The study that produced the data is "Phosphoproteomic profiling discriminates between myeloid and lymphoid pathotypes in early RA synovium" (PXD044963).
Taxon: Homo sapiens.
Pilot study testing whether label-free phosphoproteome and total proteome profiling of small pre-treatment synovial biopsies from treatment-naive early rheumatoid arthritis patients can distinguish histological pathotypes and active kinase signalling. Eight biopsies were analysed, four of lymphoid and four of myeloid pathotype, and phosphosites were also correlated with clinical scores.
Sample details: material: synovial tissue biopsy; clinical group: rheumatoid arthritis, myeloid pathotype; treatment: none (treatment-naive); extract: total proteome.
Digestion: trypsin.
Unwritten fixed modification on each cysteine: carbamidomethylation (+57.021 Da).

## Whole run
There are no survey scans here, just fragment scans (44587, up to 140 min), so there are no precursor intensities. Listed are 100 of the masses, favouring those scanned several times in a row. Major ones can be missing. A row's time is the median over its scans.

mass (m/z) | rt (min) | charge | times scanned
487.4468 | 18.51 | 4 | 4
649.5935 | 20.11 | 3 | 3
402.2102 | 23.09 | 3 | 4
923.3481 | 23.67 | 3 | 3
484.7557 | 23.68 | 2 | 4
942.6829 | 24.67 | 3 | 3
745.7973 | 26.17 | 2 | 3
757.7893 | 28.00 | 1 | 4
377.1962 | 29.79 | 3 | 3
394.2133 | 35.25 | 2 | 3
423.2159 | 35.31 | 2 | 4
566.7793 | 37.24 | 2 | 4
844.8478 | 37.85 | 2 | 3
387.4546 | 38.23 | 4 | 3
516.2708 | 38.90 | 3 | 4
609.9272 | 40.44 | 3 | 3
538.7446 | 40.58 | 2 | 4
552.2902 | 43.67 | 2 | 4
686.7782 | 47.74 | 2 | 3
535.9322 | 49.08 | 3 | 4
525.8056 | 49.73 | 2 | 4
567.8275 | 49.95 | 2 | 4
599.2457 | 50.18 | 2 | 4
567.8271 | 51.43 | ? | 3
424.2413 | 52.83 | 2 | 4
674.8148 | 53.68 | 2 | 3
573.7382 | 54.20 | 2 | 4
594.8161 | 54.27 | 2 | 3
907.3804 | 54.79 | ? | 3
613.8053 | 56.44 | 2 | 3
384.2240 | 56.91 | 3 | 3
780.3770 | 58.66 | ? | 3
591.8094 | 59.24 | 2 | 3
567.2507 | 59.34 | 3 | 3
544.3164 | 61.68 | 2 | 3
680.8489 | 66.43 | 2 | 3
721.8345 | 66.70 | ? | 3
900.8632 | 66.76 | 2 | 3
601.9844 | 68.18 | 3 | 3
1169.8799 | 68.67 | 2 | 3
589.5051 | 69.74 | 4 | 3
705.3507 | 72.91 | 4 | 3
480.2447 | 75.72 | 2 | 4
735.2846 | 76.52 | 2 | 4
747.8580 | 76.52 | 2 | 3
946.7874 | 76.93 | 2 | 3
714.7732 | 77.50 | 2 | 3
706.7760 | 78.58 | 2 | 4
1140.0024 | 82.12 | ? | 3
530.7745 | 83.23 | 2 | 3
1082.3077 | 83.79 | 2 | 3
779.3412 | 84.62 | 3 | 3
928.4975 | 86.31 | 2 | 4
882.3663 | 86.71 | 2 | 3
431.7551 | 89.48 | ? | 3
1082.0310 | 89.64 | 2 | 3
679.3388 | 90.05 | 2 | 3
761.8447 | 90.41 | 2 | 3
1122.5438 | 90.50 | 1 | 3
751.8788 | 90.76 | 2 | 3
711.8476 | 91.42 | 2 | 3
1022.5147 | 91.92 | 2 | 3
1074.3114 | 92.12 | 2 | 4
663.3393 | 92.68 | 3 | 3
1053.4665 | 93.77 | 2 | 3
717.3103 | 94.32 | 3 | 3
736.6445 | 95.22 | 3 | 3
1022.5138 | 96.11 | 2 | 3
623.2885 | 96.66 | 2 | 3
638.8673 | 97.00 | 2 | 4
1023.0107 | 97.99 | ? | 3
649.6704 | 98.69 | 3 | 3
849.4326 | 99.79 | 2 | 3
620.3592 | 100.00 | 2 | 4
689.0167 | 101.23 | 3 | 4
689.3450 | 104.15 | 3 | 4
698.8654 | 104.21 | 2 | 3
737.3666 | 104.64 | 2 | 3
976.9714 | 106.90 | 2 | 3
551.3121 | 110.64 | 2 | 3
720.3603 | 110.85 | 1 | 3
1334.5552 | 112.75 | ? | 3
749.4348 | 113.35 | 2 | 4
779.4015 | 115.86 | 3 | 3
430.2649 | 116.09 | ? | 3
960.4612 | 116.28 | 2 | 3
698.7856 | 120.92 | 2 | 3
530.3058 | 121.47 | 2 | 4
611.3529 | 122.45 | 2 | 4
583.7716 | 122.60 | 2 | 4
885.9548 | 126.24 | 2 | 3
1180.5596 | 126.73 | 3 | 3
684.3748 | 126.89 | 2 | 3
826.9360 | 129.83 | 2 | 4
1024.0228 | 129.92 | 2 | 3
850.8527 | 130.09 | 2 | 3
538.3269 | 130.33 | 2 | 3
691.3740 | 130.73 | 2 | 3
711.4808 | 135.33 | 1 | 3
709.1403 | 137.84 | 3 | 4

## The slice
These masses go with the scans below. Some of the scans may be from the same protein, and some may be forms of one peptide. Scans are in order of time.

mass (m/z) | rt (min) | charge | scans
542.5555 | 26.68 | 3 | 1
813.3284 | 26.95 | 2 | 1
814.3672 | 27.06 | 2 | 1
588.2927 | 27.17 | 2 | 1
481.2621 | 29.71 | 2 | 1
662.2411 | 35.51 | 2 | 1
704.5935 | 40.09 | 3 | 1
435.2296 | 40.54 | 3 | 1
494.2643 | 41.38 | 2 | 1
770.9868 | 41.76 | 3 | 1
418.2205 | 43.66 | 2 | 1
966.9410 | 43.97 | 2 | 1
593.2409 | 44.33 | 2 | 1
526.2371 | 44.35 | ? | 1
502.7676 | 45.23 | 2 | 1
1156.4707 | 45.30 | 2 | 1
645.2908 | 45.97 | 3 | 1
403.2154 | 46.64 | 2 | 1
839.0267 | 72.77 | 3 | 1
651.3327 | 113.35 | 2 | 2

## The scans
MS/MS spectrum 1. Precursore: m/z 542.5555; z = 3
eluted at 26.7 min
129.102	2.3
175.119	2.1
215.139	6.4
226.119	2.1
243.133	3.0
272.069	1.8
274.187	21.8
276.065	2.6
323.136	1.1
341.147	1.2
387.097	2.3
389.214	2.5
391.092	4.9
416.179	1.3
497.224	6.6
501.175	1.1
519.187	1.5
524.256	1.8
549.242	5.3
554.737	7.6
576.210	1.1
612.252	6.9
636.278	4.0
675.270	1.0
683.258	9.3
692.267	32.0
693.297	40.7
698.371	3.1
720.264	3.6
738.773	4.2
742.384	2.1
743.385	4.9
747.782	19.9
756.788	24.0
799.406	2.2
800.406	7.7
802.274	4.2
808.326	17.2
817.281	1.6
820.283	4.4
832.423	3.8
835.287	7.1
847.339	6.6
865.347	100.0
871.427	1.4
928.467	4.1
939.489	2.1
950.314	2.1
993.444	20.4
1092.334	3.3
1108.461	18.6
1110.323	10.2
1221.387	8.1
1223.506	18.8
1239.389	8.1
Best candidate: IECDDKGDGSCDVR
Confidence in the match: very high
Labelled peaks: y1+ at 175.119; a2+ at 215.139; b2+ at 243.133; y2+ at 274.187; int CD at 276.065; y3+ at 389.214; int CDD at 391.092; int DDKG at 416.179; y9++ at 497.224; int CDDK at 519.187; y4+ at 549.242; y10++ at 554.737; y11++ at 612.252; y5+ at 636.278; y12-H2O++ at 683.258; y12++ at 692.267; y6+ at 693.297; y13-H2O++ at 747.782; y13++ at 756.788; y7+ at 808.326; y8-H2O+ at 847.339; y8+ at 865.347; y9+ at 993.444; y10+ at 1108.461; y11+ at 1223.506

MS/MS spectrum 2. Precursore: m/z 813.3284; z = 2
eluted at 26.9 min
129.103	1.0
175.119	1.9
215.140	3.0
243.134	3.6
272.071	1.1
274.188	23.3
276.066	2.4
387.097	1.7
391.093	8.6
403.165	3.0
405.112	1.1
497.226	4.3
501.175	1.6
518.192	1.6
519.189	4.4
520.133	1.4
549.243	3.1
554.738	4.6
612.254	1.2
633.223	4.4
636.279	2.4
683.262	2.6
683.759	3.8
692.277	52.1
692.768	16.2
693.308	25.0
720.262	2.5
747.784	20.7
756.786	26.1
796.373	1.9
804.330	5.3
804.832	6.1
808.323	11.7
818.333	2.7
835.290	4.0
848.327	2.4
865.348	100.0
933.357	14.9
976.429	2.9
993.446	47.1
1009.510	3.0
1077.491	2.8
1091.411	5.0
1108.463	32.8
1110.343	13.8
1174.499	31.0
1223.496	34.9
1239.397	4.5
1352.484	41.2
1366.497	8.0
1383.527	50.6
Same neutral mass as scan 1, at another charge and at about the same time. The peaks in common include that scan's y9+, y9++, y10+, y10++, y11+, y11++, y12++ and y13++.
Best candidate: IECDDKGDGSCDVR
Confidence in the match: very high
Labelled peaks: y1+ at 175.119; a2+ at 215.140; b2+ at 243.134; y2+ at 274.188; int CD at 276.066; int CDD at 391.093; b3+ at 403.165; y9++ at 497.226; b4+ at 518.192; int CDDK at 519.189; int ECDD at 520.133; y4+ at 549.243; y10++ at 554.738; y11++ at 612.254; b5+ at 633.223; y5+ at 636.279; y12-H2O++ at 683.262; y12-NH3++ at 683.759; y12++ at 692.277; y6+ at 693.308; y13-H2O++ at 747.784; y13++ at 756.786; precursor-H2O++ at 804.330; precursor-NH3++ at 804.832; y7+ at 808.323; b7+ at 818.333; y8-NH3+ at 848.327; y8+ at 865.348; b8+ at 933.357; y9-NH3+ at 976.429; y9+ at 993.446; y10+ at 1108.463; y11+ at 1223.496; b12+ at 1352.484; y12-NH3+ at 1366.497; y12+ at 1383.527

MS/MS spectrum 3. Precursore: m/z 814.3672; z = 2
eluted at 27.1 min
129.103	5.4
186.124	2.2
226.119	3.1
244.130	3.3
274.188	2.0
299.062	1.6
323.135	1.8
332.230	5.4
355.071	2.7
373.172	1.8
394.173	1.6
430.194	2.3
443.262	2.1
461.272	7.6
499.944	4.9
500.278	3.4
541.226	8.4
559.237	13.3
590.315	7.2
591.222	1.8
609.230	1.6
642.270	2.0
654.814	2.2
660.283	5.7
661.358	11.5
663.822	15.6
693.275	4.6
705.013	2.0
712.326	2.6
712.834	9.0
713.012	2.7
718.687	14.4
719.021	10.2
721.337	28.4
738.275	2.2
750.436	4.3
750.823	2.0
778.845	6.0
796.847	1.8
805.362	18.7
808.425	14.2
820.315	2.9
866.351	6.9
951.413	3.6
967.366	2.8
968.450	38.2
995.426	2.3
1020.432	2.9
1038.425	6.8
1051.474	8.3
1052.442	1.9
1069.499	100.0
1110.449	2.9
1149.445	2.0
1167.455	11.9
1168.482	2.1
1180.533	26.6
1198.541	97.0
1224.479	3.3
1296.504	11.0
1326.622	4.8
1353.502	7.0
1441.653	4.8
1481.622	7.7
Best candidate: ADDKETCFAEEGKK
Confidence in the match: very high
Labelled peaks: y1-H2O+ at 129.103; int GK at 186.124; int DK at 244.130; y3+ at 332.230; int DKE at 373.172; b4+ at 430.194; y4-H2O+ at 443.262; y4+ at 461.272; b5-H2O+ at 541.226; b5+ at 559.237; y5+ at 590.315; b6-H2O+ at 642.270; y11-H2O++ at 654.814; b6+ at 660.283; y6+ at 661.358; y11++ at 663.822; y12-H2O++ at 712.326; y12++ at 721.337; y13++ at 778.845; precursor-H2O++ at 805.362; y7+ at 808.425; b7+ at 820.315; y8+ at 968.450; b9+ at 1038.425; y9+ at 1069.499; b10-H2O+ at 1149.445; b10+ at 1167.455; y10-H2O+ at 1180.533; y10+ at 1198.541; b11+ at 1296.504; y11+ at 1326.622; y12+ at 1441.653; b13+ at 1481.622

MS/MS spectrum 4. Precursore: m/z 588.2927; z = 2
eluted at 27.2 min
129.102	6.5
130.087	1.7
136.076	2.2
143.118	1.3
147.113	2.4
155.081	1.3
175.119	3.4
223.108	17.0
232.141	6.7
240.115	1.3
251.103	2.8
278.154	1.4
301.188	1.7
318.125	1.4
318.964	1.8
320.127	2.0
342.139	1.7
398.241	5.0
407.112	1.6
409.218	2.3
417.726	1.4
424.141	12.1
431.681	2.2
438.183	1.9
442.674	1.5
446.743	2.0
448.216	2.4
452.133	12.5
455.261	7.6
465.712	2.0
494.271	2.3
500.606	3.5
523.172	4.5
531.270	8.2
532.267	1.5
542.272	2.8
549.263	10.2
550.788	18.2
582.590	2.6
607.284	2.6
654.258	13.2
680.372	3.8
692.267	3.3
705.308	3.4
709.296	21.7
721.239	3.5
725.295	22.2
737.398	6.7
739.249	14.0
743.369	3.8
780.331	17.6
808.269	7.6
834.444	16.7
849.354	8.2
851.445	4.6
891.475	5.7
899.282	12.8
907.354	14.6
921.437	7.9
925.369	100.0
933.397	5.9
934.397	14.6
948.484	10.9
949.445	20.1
Best candidate: GGP[+15.9949]GGPGPQGPPGK
Confidence in the match: low
Labelled peaks: y1-H2O+ at 129.102; y1-NH3+ at 130.087; y1+ at 147.113; y3+ at 301.188; b5+ at 342.139; y4+ at 398.241; y9-NH3++ at 409.218; y9++ at 417.726; y5+ at 455.261; y12++ at 531.270; y7+ at 680.372; y8+ at 737.398; y9+ at 834.444; y10+ at 891.475; y11+ at 948.484

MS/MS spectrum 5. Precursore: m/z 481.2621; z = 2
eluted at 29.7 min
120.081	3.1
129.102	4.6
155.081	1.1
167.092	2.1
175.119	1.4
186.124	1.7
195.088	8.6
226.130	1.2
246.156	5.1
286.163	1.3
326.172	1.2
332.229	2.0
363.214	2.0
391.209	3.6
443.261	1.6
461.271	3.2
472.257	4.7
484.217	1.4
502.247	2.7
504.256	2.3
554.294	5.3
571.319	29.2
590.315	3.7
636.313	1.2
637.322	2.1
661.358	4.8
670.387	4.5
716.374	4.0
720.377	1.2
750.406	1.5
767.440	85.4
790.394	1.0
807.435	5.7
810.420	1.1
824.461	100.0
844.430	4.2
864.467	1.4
Best candidate: HGPVPVEAR
Confidence in the match: very high
Labelled peaks: int GP at 155.081; a2+ at 167.092; y1+ at 175.119; b2+ at 195.088; y2+ at 246.156; y5++ at 286.163; int PVE at 326.172; a4+ at 363.214; b4+ at 391.209; precursor-H2O++ at 472.257; y5-NH3+ at 554.294; y5+ at 571.319; y6+ at 670.387; b7+ at 716.374; y7-NH3+ at 750.406; y7+ at 767.440; y8-NH3+ at 807.435; y8+ at 824.461

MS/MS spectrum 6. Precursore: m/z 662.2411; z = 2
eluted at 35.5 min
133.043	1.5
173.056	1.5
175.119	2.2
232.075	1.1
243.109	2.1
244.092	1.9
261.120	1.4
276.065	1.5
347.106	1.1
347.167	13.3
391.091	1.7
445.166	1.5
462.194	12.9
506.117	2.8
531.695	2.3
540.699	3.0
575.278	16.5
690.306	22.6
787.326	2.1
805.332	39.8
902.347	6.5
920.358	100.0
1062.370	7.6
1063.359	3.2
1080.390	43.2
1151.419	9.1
Best candidate: GDACDDDIDGDR
Confidence in the match: very high
Labelled peaks: Imm-C(cam) at 133.043; b2+ at 173.056; y1+ at 175.119; int AC at 232.075; b3+ at 244.092; int CD at 276.065; y3+ at 347.167; int CDD at 391.091; y4-NH3+ at 445.166; y4+ at 462.194; int CDDD at 506.117; y9-H2O++ at 531.695; y9++ at 540.699; y5+ at 575.278; y6+ at 690.306; y7-H2O+ at 787.326; y7+ at 805.332; y8-H2O+ at 902.347; y8+ at 920.358; y9-H2O+ at 1062.370; y9-NH3+ at 1063.359; y9+ at 1080.390; y10+ at 1151.419

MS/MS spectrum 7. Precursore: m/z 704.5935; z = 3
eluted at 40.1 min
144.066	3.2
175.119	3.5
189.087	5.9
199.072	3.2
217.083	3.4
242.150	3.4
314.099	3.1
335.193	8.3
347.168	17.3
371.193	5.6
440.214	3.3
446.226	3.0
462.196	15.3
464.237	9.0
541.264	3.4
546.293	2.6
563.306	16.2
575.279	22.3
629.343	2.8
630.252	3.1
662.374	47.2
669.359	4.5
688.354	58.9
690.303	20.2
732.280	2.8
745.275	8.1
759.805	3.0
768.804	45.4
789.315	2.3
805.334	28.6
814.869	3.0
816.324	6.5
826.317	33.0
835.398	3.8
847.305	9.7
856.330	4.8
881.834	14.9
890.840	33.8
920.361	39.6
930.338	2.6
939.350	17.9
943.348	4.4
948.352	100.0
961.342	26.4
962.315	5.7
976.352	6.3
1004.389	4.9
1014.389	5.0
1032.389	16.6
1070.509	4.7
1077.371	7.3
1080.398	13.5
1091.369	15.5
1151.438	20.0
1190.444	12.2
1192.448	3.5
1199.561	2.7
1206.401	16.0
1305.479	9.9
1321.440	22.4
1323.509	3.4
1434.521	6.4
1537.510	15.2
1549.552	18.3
Against scan 6, the neutral mass is about 788.29 Da heavier. Recurring here: that scan's y3+, y4+, y5+, y6+, y7+, y8+, y9+ and y10+. Moved by the same mass: scan 6's b2+ to 961.342 (b9+ here), b3+ to 1032.389 (b10+ here).
Best candidate: DTDQ[+0.9840]DGRGDACDDDIDGDR
Confidence in the match: very high
Labelled peaks: y1+ at 175.119; a2+ at 189.087; b2-H2O+ at 199.072; b2+ at 217.083; b3-H2O+ at 314.099; y3+ at 347.168; y4+ at 462.196; y5+ at 575.279; y6+ at 690.303; y14-H2O++ at 759.805; y14++ at 768.804; y7+ at 805.334; y15++ at 826.317; y16-H2O++ at 881.834; y16++ at 890.840; y8+ at 920.361; y17-H2O++ at 939.350; b9-H2O+ at 943.348; y17++ at 948.352; b9+ at 961.342; a10+ at 1004.389; b10+ at 1032.389; y9+ at 1080.398; y10+ at 1151.438; y12-H2O+ at 1305.479; b14+ at 1537.510

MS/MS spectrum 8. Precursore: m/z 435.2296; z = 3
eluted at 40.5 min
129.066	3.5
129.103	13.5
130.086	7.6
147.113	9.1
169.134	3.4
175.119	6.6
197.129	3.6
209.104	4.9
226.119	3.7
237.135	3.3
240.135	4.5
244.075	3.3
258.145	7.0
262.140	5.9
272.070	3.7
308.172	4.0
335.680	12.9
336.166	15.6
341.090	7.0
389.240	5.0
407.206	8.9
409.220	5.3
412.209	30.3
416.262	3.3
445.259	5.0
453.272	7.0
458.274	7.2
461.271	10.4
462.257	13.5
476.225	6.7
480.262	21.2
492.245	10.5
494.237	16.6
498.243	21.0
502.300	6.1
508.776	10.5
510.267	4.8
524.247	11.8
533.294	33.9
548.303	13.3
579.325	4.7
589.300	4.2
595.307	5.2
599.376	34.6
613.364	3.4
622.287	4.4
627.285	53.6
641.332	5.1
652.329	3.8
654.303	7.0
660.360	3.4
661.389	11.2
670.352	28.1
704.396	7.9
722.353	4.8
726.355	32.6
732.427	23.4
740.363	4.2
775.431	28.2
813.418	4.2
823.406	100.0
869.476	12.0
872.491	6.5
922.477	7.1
Best candidate: GPQVVPVEGHER
Confidence in the match: very high
Labelled peaks: y1+ at 175.119; y7++ at 412.209; y4+ at 498.243; y5+ at 627.285; y6+ at 726.355; y7+ at 823.406; y8+ at 922.477

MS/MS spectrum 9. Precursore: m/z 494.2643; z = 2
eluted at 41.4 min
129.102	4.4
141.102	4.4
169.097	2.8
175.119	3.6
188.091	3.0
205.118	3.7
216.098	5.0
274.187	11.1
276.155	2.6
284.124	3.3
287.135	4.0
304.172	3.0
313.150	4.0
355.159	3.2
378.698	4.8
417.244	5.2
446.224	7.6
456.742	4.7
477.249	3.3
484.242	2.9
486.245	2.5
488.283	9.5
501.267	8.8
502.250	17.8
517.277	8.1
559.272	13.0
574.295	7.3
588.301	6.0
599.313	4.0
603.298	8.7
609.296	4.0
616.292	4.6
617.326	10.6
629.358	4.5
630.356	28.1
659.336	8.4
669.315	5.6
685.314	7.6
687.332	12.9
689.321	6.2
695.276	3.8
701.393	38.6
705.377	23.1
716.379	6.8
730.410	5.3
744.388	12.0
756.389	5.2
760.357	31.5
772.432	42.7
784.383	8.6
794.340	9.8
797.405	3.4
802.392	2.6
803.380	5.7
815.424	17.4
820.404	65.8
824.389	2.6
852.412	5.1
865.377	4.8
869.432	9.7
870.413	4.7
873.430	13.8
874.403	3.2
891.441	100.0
Best candidate: TNAALQDVR
Confidence in the match: very high
Labelled peaks: y1+ at 175.119; b2+ at 216.098; y2+ at 274.187; b3+ at 287.135; y4+ at 517.277; b6+ at 599.313; y5+ at 630.356; y6+ at 701.393; y7+ at 772.432

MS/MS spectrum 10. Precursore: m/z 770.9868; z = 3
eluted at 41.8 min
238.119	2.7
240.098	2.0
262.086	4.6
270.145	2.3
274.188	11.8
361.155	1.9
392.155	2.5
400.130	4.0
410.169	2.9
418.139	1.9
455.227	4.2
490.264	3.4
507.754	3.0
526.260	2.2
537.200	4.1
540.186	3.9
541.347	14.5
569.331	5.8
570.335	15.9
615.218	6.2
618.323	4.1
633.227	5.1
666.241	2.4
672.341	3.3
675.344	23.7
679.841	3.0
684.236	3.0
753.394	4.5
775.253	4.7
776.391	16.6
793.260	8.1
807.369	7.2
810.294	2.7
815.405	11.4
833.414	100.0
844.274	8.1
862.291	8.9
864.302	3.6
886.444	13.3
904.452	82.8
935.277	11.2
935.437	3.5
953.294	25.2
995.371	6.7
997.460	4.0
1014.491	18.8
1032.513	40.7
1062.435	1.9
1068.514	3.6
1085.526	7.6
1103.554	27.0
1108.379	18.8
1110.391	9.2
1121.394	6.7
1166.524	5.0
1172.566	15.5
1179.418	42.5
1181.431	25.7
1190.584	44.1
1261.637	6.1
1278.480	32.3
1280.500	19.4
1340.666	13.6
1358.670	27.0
Best candidate: EQCTGGCCPASAQAGTGQTDVR
Confidence in the match: very high
Labelled peaks: b2-H2O+ at 240.098; int CT at 262.086; y2+ at 274.188; b3-H2O+ at 400.130; b3+ at 418.139; int PASAQ at 455.227; y4+ at 490.264; y10-H2O++ at 507.754; int PASAQA at 526.260; b6-H2O+ at 615.218; y5+ at 618.323; b6+ at 633.227; y6+ at 675.344; y14++ at 679.841; b7-H2O+ at 775.253; y7+ at 776.391; b7+ at 793.260; y8-H2O+ at 815.405; y8+ at 833.414; y9-H2O+ at 886.444; y9+ at 904.452; b8-H2O+ at 935.277; b8+ at 953.294; y10-H2O+ at 1014.491; y10+ at 1032.513; y11-H2O+ at 1085.526; y11+ at 1103.554; b10+ at 1121.394; y12-H2O+ at 1172.566; y12+ at 1190.584; y14-H2O+ at 1340.666; y14+ at 1358.670

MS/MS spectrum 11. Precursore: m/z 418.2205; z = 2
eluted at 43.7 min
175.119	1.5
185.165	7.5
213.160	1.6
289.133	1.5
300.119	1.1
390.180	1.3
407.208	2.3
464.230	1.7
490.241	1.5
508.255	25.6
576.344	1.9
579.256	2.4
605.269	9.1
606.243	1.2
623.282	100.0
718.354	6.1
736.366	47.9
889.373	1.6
Best candidate: VLDTTMR
Confidence in the match: very high
Labelled peaks: y1+ at 175.119; a2+ at 185.165; b2+ at 213.160; y2-NH3+ at 289.133; y3-NH3+ at 390.180; y3+ at 407.208; y4-H2O+ at 490.241; y4+ at 508.255; y5-H2O+ at 605.269; y5+ at 623.282; y6-H2O+ at 718.354; y6+ at 736.366

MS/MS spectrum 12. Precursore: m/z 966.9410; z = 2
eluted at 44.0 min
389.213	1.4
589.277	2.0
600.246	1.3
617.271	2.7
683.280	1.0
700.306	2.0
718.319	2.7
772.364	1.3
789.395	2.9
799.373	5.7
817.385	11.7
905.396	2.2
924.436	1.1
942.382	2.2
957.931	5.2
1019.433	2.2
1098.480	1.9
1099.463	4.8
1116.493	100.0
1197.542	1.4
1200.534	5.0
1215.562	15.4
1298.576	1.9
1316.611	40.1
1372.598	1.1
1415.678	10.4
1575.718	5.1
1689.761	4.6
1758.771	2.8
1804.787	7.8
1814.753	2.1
Best candidate: KDNCVTVPNSGQEDVDR
Confidence in the match: very high
Labelled peaks: y3+ at 389.213; a5+ at 589.277; b5-NH3+ at 600.246; b5+ at 617.271; b6-H2O+ at 700.306; b6+ at 718.319; a7+ at 789.395; b7-H2O+ at 799.373; b7+ at 817.385; y8+ at 905.396; precursor-H2O++ at 957.931; y9+ at 1019.433; b10-NH3+ at 1098.480; y10-NH3+ at 1099.463; y10+ at 1116.493; y11-H2O+ at 1197.542; y11+ at 1215.562; y12-H2O+ at 1298.576; y12+ at 1316.611; y13+ at 1415.678; y14+ at 1575.718; y15+ at 1689.761; b16+ at 1758.771; y16+ at 1804.787

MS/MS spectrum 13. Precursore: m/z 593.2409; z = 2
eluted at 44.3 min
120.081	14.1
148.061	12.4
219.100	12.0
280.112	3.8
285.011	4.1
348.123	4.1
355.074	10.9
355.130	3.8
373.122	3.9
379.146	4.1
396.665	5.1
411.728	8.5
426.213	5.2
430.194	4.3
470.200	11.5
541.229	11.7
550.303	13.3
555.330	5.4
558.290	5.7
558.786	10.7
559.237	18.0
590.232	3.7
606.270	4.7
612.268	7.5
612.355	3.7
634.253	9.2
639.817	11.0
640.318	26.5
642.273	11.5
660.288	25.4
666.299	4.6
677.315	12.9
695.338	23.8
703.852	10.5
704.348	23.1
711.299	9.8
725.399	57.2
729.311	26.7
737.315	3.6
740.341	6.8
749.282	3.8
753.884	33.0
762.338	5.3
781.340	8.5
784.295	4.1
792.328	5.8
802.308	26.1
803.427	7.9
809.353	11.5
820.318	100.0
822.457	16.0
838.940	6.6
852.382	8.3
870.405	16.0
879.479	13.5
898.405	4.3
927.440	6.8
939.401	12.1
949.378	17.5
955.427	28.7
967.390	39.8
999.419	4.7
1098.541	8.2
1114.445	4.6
Relative to scan 3, this peptide measures about 442.25 Da lighter. Shared peaks include that scan's b4+, b5+, b6+ and b7+. Moved by the same mass: scan 3's y5+ to 148.061 (y1+ here), y6+ to 219.100 (y2+ here), y12+ to 999.419 (y8+ here).
Best candidate: ADDKETCFAE
Confidence in the match: very high
Labelled peaks: Imm-F at 120.081; y1+ at 148.061; y2+ at 219.100; int CFA at 379.146; b4+ at 430.194; b5-H2O+ at 541.229; b5+ at 559.237; b6-H2O+ at 642.273; b6+ at 660.288; a7+ at 792.328; b7-H2O+ at 802.308; b7+ at 820.318; b8-H2O+ at 949.378; b8+ at 967.390; y8+ at 999.419; y9+ at 1114.445

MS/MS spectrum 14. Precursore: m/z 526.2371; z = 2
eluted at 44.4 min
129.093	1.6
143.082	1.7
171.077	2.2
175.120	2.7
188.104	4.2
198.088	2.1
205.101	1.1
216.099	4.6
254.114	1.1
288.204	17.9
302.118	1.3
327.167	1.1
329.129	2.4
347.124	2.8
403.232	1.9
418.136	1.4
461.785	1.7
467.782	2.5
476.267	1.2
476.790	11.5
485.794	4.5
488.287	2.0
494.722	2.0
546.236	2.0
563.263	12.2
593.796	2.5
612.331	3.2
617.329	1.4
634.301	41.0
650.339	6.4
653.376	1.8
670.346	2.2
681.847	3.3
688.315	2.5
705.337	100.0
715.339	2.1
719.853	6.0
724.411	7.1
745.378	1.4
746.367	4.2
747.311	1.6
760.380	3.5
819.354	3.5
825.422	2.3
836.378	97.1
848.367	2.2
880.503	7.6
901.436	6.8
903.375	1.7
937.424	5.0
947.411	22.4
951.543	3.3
Best candidate: NTMAACDLR
Confidence in the match: very high
Labelled peaks: int AA at 143.082; y1+ at 175.120; a2+ at 188.104; b2-H2O+ at 198.088; b2+ at 216.099; y2+ at 288.204; b3-H2O+ at 329.129; y3+ at 403.232; y4-NH3+ at 546.236; y4+ at 563.263; y5+ at 634.301; y6-NH3+ at 688.315; y6+ at 705.337; y7-NH3+ at 819.354; y7+ at 836.378; y8+ at 937.424

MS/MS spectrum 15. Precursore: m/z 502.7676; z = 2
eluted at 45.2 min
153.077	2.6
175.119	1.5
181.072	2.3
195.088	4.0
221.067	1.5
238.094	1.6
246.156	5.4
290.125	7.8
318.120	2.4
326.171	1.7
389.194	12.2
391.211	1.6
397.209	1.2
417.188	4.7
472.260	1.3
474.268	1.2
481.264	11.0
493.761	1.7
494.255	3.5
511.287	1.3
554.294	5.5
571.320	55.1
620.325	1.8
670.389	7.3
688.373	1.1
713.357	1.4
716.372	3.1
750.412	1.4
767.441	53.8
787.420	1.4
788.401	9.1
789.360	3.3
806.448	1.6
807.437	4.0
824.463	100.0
Compared with scan 5, this peptide measures about 43.01 Da heavier. Recurring here: that scan's y1+, y2+, y5+, y6+, y7+ and y8+. Shifted by that mass: that scan's b2+ to 238.094.
Best candidate: [+43.0058]-HGPVPVEAR
Confidence in the match: high
Labelled peaks: a1+ at 153.077; y1+ at 175.119; b1+ at 181.072; b2+ at 238.094; y2+ at 246.156; int PVE at 326.171; int PVEA at 397.209; y4+ at 474.268; precursor-H2O++ at 493.761; precursor-NH3++ at 494.255; y5-NH3+ at 554.294; y5+ at 571.320; y6+ at 670.389; y7-NH3+ at 750.412; y7+ at 767.441; y8-H2O+ at 806.448; y8-NH3+ at 807.437; y8+ at 824.463

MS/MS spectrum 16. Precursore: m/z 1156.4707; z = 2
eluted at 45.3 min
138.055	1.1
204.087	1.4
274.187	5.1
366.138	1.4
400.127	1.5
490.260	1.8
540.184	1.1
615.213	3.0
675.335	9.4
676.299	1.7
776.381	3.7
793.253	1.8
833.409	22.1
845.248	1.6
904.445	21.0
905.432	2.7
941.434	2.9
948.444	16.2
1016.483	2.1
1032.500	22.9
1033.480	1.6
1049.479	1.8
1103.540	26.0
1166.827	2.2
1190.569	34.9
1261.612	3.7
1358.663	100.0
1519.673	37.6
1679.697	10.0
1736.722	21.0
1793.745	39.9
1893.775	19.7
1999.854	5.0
Best candidate: none found

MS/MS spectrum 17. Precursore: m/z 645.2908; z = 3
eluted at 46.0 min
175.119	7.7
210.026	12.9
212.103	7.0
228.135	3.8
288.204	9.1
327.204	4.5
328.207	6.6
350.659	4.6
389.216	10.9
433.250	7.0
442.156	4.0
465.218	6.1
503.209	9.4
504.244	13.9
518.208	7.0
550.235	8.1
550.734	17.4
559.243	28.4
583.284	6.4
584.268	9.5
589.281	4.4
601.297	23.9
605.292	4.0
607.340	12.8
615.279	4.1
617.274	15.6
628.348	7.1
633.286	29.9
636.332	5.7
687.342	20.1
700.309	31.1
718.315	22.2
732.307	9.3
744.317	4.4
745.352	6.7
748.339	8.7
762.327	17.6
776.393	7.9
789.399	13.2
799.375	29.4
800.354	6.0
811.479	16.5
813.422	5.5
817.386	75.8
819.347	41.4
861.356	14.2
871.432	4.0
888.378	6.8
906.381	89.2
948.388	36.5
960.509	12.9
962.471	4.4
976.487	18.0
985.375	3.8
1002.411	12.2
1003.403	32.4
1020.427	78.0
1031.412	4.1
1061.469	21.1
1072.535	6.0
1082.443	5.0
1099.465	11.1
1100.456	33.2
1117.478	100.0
Compared with scan 12, the neutral mass is about 0.98 Da heavier. The peaks in common include scan 12's b5+, b6+, b7+ and y3+. Moved by the same mass: scan 12's y8+ to 906.381, y9+ to 1020.427, y10+ to 1117.478.
Best candidate: KDNCVTVPNSGQ[+0.9840]EDVDR
Confidence in the match: very high
Labelled peaks: y1+ at 175.119; int PN at 212.103; b6-H2O++ at 350.659; y3+ at 389.216; y4+ at 504.244; b4+ at 518.208; y10-H2O++ at 550.235; y10-NH3++ at 550.734; y10++ at 559.243; a5+ at 589.281; y5-H2O+ at 615.279; b5+ at 617.274; y5+ at 633.286; b6-H2O+ at 700.309; b6+ at 718.315; y6-H2O+ at 744.317; y6+ at 762.327; a7+ at 789.399; b7-H2O+ at 799.375; b7+ at 817.386; y7+ at 819.347; y8-H2O+ at 888.378; y8+ at 906.381; y9-H2O+ at 1002.411; y9-NH3+ at 1003.403; y9+ at 1020.427; y10-H2O+ at 1099.465; y10-NH3+ at 1100.456; y10+ at 1117.478

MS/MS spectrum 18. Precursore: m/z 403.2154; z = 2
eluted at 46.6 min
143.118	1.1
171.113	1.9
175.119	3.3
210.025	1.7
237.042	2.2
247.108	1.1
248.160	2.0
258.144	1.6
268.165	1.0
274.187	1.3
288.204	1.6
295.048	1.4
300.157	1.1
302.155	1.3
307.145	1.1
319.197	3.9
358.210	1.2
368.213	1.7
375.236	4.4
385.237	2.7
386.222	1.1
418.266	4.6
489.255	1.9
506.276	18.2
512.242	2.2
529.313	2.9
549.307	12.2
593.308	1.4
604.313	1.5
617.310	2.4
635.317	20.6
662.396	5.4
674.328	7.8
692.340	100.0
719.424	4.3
Best candidate: LGQ[+0.9840]MTVR
Confidence in the match: very high
Labelled peaks: a2+ at 143.118; b2+ at 171.113; y1+ at 175.119; y2+ at 274.187; b3+ at 300.157; y3-NH3+ at 358.210; y3+ at 375.236; y4+ at 506.276; y5-H2O+ at 617.310; y5+ at 635.317; y6-H2O+ at 674.328; y6+ at 692.340

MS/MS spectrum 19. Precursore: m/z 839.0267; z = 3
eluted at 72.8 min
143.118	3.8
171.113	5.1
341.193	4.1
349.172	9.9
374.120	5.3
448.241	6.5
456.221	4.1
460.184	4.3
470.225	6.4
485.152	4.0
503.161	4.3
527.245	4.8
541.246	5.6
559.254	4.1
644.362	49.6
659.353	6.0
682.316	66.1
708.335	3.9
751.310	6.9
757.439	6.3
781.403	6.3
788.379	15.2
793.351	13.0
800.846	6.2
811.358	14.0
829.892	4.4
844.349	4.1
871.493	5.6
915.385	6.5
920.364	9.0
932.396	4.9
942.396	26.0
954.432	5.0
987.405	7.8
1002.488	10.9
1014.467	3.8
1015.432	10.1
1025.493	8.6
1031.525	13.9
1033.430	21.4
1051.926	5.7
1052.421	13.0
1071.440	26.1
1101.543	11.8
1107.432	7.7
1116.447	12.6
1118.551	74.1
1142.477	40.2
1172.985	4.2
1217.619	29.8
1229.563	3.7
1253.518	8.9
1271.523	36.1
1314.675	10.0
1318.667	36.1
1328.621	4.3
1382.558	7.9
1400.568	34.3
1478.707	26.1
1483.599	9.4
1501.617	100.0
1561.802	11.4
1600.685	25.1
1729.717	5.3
Best candidate: AVLEEDEEVTEEAEMEPEDKGH
Confidence in the match: very high
Labelled peaks: a2+ at 143.118; b2+ at 171.113; y3+ at 341.193; int EED at 374.120; y4+ at 456.221; int PEDK at 470.225; int EEDE at 503.161; int PEDKG at 527.245; y6+ at 682.316; y13++ at 751.310; y7-H2O+ at 793.351; y14++ at 800.846; y7+ at 811.358; b8+ at 915.385; y8+ at 942.396; y17++ at 987.405; b9+ at 1014.467; y18++ at 1051.926; y18++ M+1 at 1052.421; y9+ at 1071.440; y19-H2O++ at 1107.432; y19++ at 1116.447; y10+ at 1142.477; y20++ at 1172.985; y11-H2O+ at 1253.518; y11+ at 1271.523; y12-H2O+ at 1382.558; y12+ at 1400.568; y13-H2O+ at 1483.599; y13+ at 1501.617; y14+ at 1600.685; y15+ at 1729.717

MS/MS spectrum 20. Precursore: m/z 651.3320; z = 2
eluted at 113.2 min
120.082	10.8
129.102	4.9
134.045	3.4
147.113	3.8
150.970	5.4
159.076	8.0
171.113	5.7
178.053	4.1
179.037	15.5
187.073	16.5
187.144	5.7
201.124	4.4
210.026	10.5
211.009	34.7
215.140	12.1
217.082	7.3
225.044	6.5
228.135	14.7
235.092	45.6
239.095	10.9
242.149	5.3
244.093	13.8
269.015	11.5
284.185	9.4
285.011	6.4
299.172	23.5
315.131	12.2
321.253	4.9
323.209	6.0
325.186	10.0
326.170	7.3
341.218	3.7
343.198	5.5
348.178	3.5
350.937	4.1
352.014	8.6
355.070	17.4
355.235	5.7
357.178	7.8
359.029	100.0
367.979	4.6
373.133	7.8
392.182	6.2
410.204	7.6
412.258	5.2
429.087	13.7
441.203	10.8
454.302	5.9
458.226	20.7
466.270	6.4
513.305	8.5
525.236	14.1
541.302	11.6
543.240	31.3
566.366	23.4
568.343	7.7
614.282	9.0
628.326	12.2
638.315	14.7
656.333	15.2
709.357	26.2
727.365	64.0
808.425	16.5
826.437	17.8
Best candidate: DAGEGLLAVQITD
Confidence in the match: very high
Labelled peaks: y1+ at 134.045; a2+ at 159.076; b2+ at 187.073; y2-H2O+ at 217.082; y2+ at 235.092; b3+ at 244.093; int AVQ at 299.172; int AGEG at 315.131; int QIT-H2O at 325.186; int VQI at 341.218; int QIT at 343.198; y3+ at 348.178; int GLLA at 355.235; int GEGL at 357.178; b4+ at 373.133; int LAVQ at 412.258; y4-H2O+ at 458.226; b6-H2O+ at 525.236; b6+ at 543.240; y6-H2O+ at 628.326; b7-H2O+ at 638.315; b7+ at 656.333; b8-H2O+ at 709.357; b8+ at 727.365; b9-H2O+ at 808.425; b9+ at 826.437

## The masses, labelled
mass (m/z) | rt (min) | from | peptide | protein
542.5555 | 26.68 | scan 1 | IECDDKGDGSCDVR | FLNA (or a close relative)
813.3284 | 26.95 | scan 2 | IECDDKGDGSCDVR | FLNA (or a close relative)
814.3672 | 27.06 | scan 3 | ADDKETCFAEEGKK | ALB
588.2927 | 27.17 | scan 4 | GGP[+15.9949]GGPGPQGPPGK (only a guess) | COL3A1, if the peptide is right
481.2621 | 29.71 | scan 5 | HGPVPVEAR | TNXB
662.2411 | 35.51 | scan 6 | GDACDDDIDGDR | COMP
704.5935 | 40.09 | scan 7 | DTDQ[+0.9840]DGRGDACDDDIDGDR | COMP
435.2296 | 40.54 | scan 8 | GPQVVPVEGHER | TNXB
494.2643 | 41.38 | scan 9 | TNAALQDVR | COMP
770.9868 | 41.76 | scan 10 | EQCTGGCCPASAQAGTGQTDVR | TNXB
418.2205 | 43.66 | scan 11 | VLDTTMR | COMP
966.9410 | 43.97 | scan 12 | KDNCVTVPNSGQEDVDR | COMP
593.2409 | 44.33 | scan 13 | ADDKETCFAE | ALB
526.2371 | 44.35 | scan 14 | NTMAACDLR | TUBB1
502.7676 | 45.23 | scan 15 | [+43.0058]-HGPVPVEAR | TNXB
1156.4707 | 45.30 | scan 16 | unassigned | -
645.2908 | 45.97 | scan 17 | KDNCVTVPNSGQ[+0.9840]EDVDR | COMP
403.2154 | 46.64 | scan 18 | LGQ[+0.9840]MTVR | TNXB
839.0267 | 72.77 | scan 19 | AVLEEDEEVTEEAEMEPEDKGH | TUBB1
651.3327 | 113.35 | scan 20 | DAGEGLLAVQITD | FLNA (or a close relative)

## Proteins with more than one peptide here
- Scans 1, 2 and 20: 2 peptides of Filamin-A (FLNA, P21333). These scans cover residues 621-634 and 1574-1586 of its 2647 residues. Each could also come from a close relative.
- Scans 3 and 13: 2 peptides of Albumin (ALB, P02768). These scans cover residues 585-598 of its 609 residues.
- Scans 5, 8, 10, 15 and 18: 4 peptides of Tenascin-X (TNXB, P22105). These scans cover residues 119-140, 1713-1724, 2197-2203 and 3339-3347 of its 4244 residues.
- Scans 6, 7, 9, 11, 12 and 17: 5 peptides of Cartilage oligomeric matrix protein (COMP, P49747). These scans cover residues 41-49, 289-305, 361-379 and 712-718 of its 757 residues.
- Scans 14 and 19: 2 peptides of Tubulin beta-1 chain (TUBB1, Q9H4B7). These scans cover residues 298-306 and 430-451 of its 451 residues.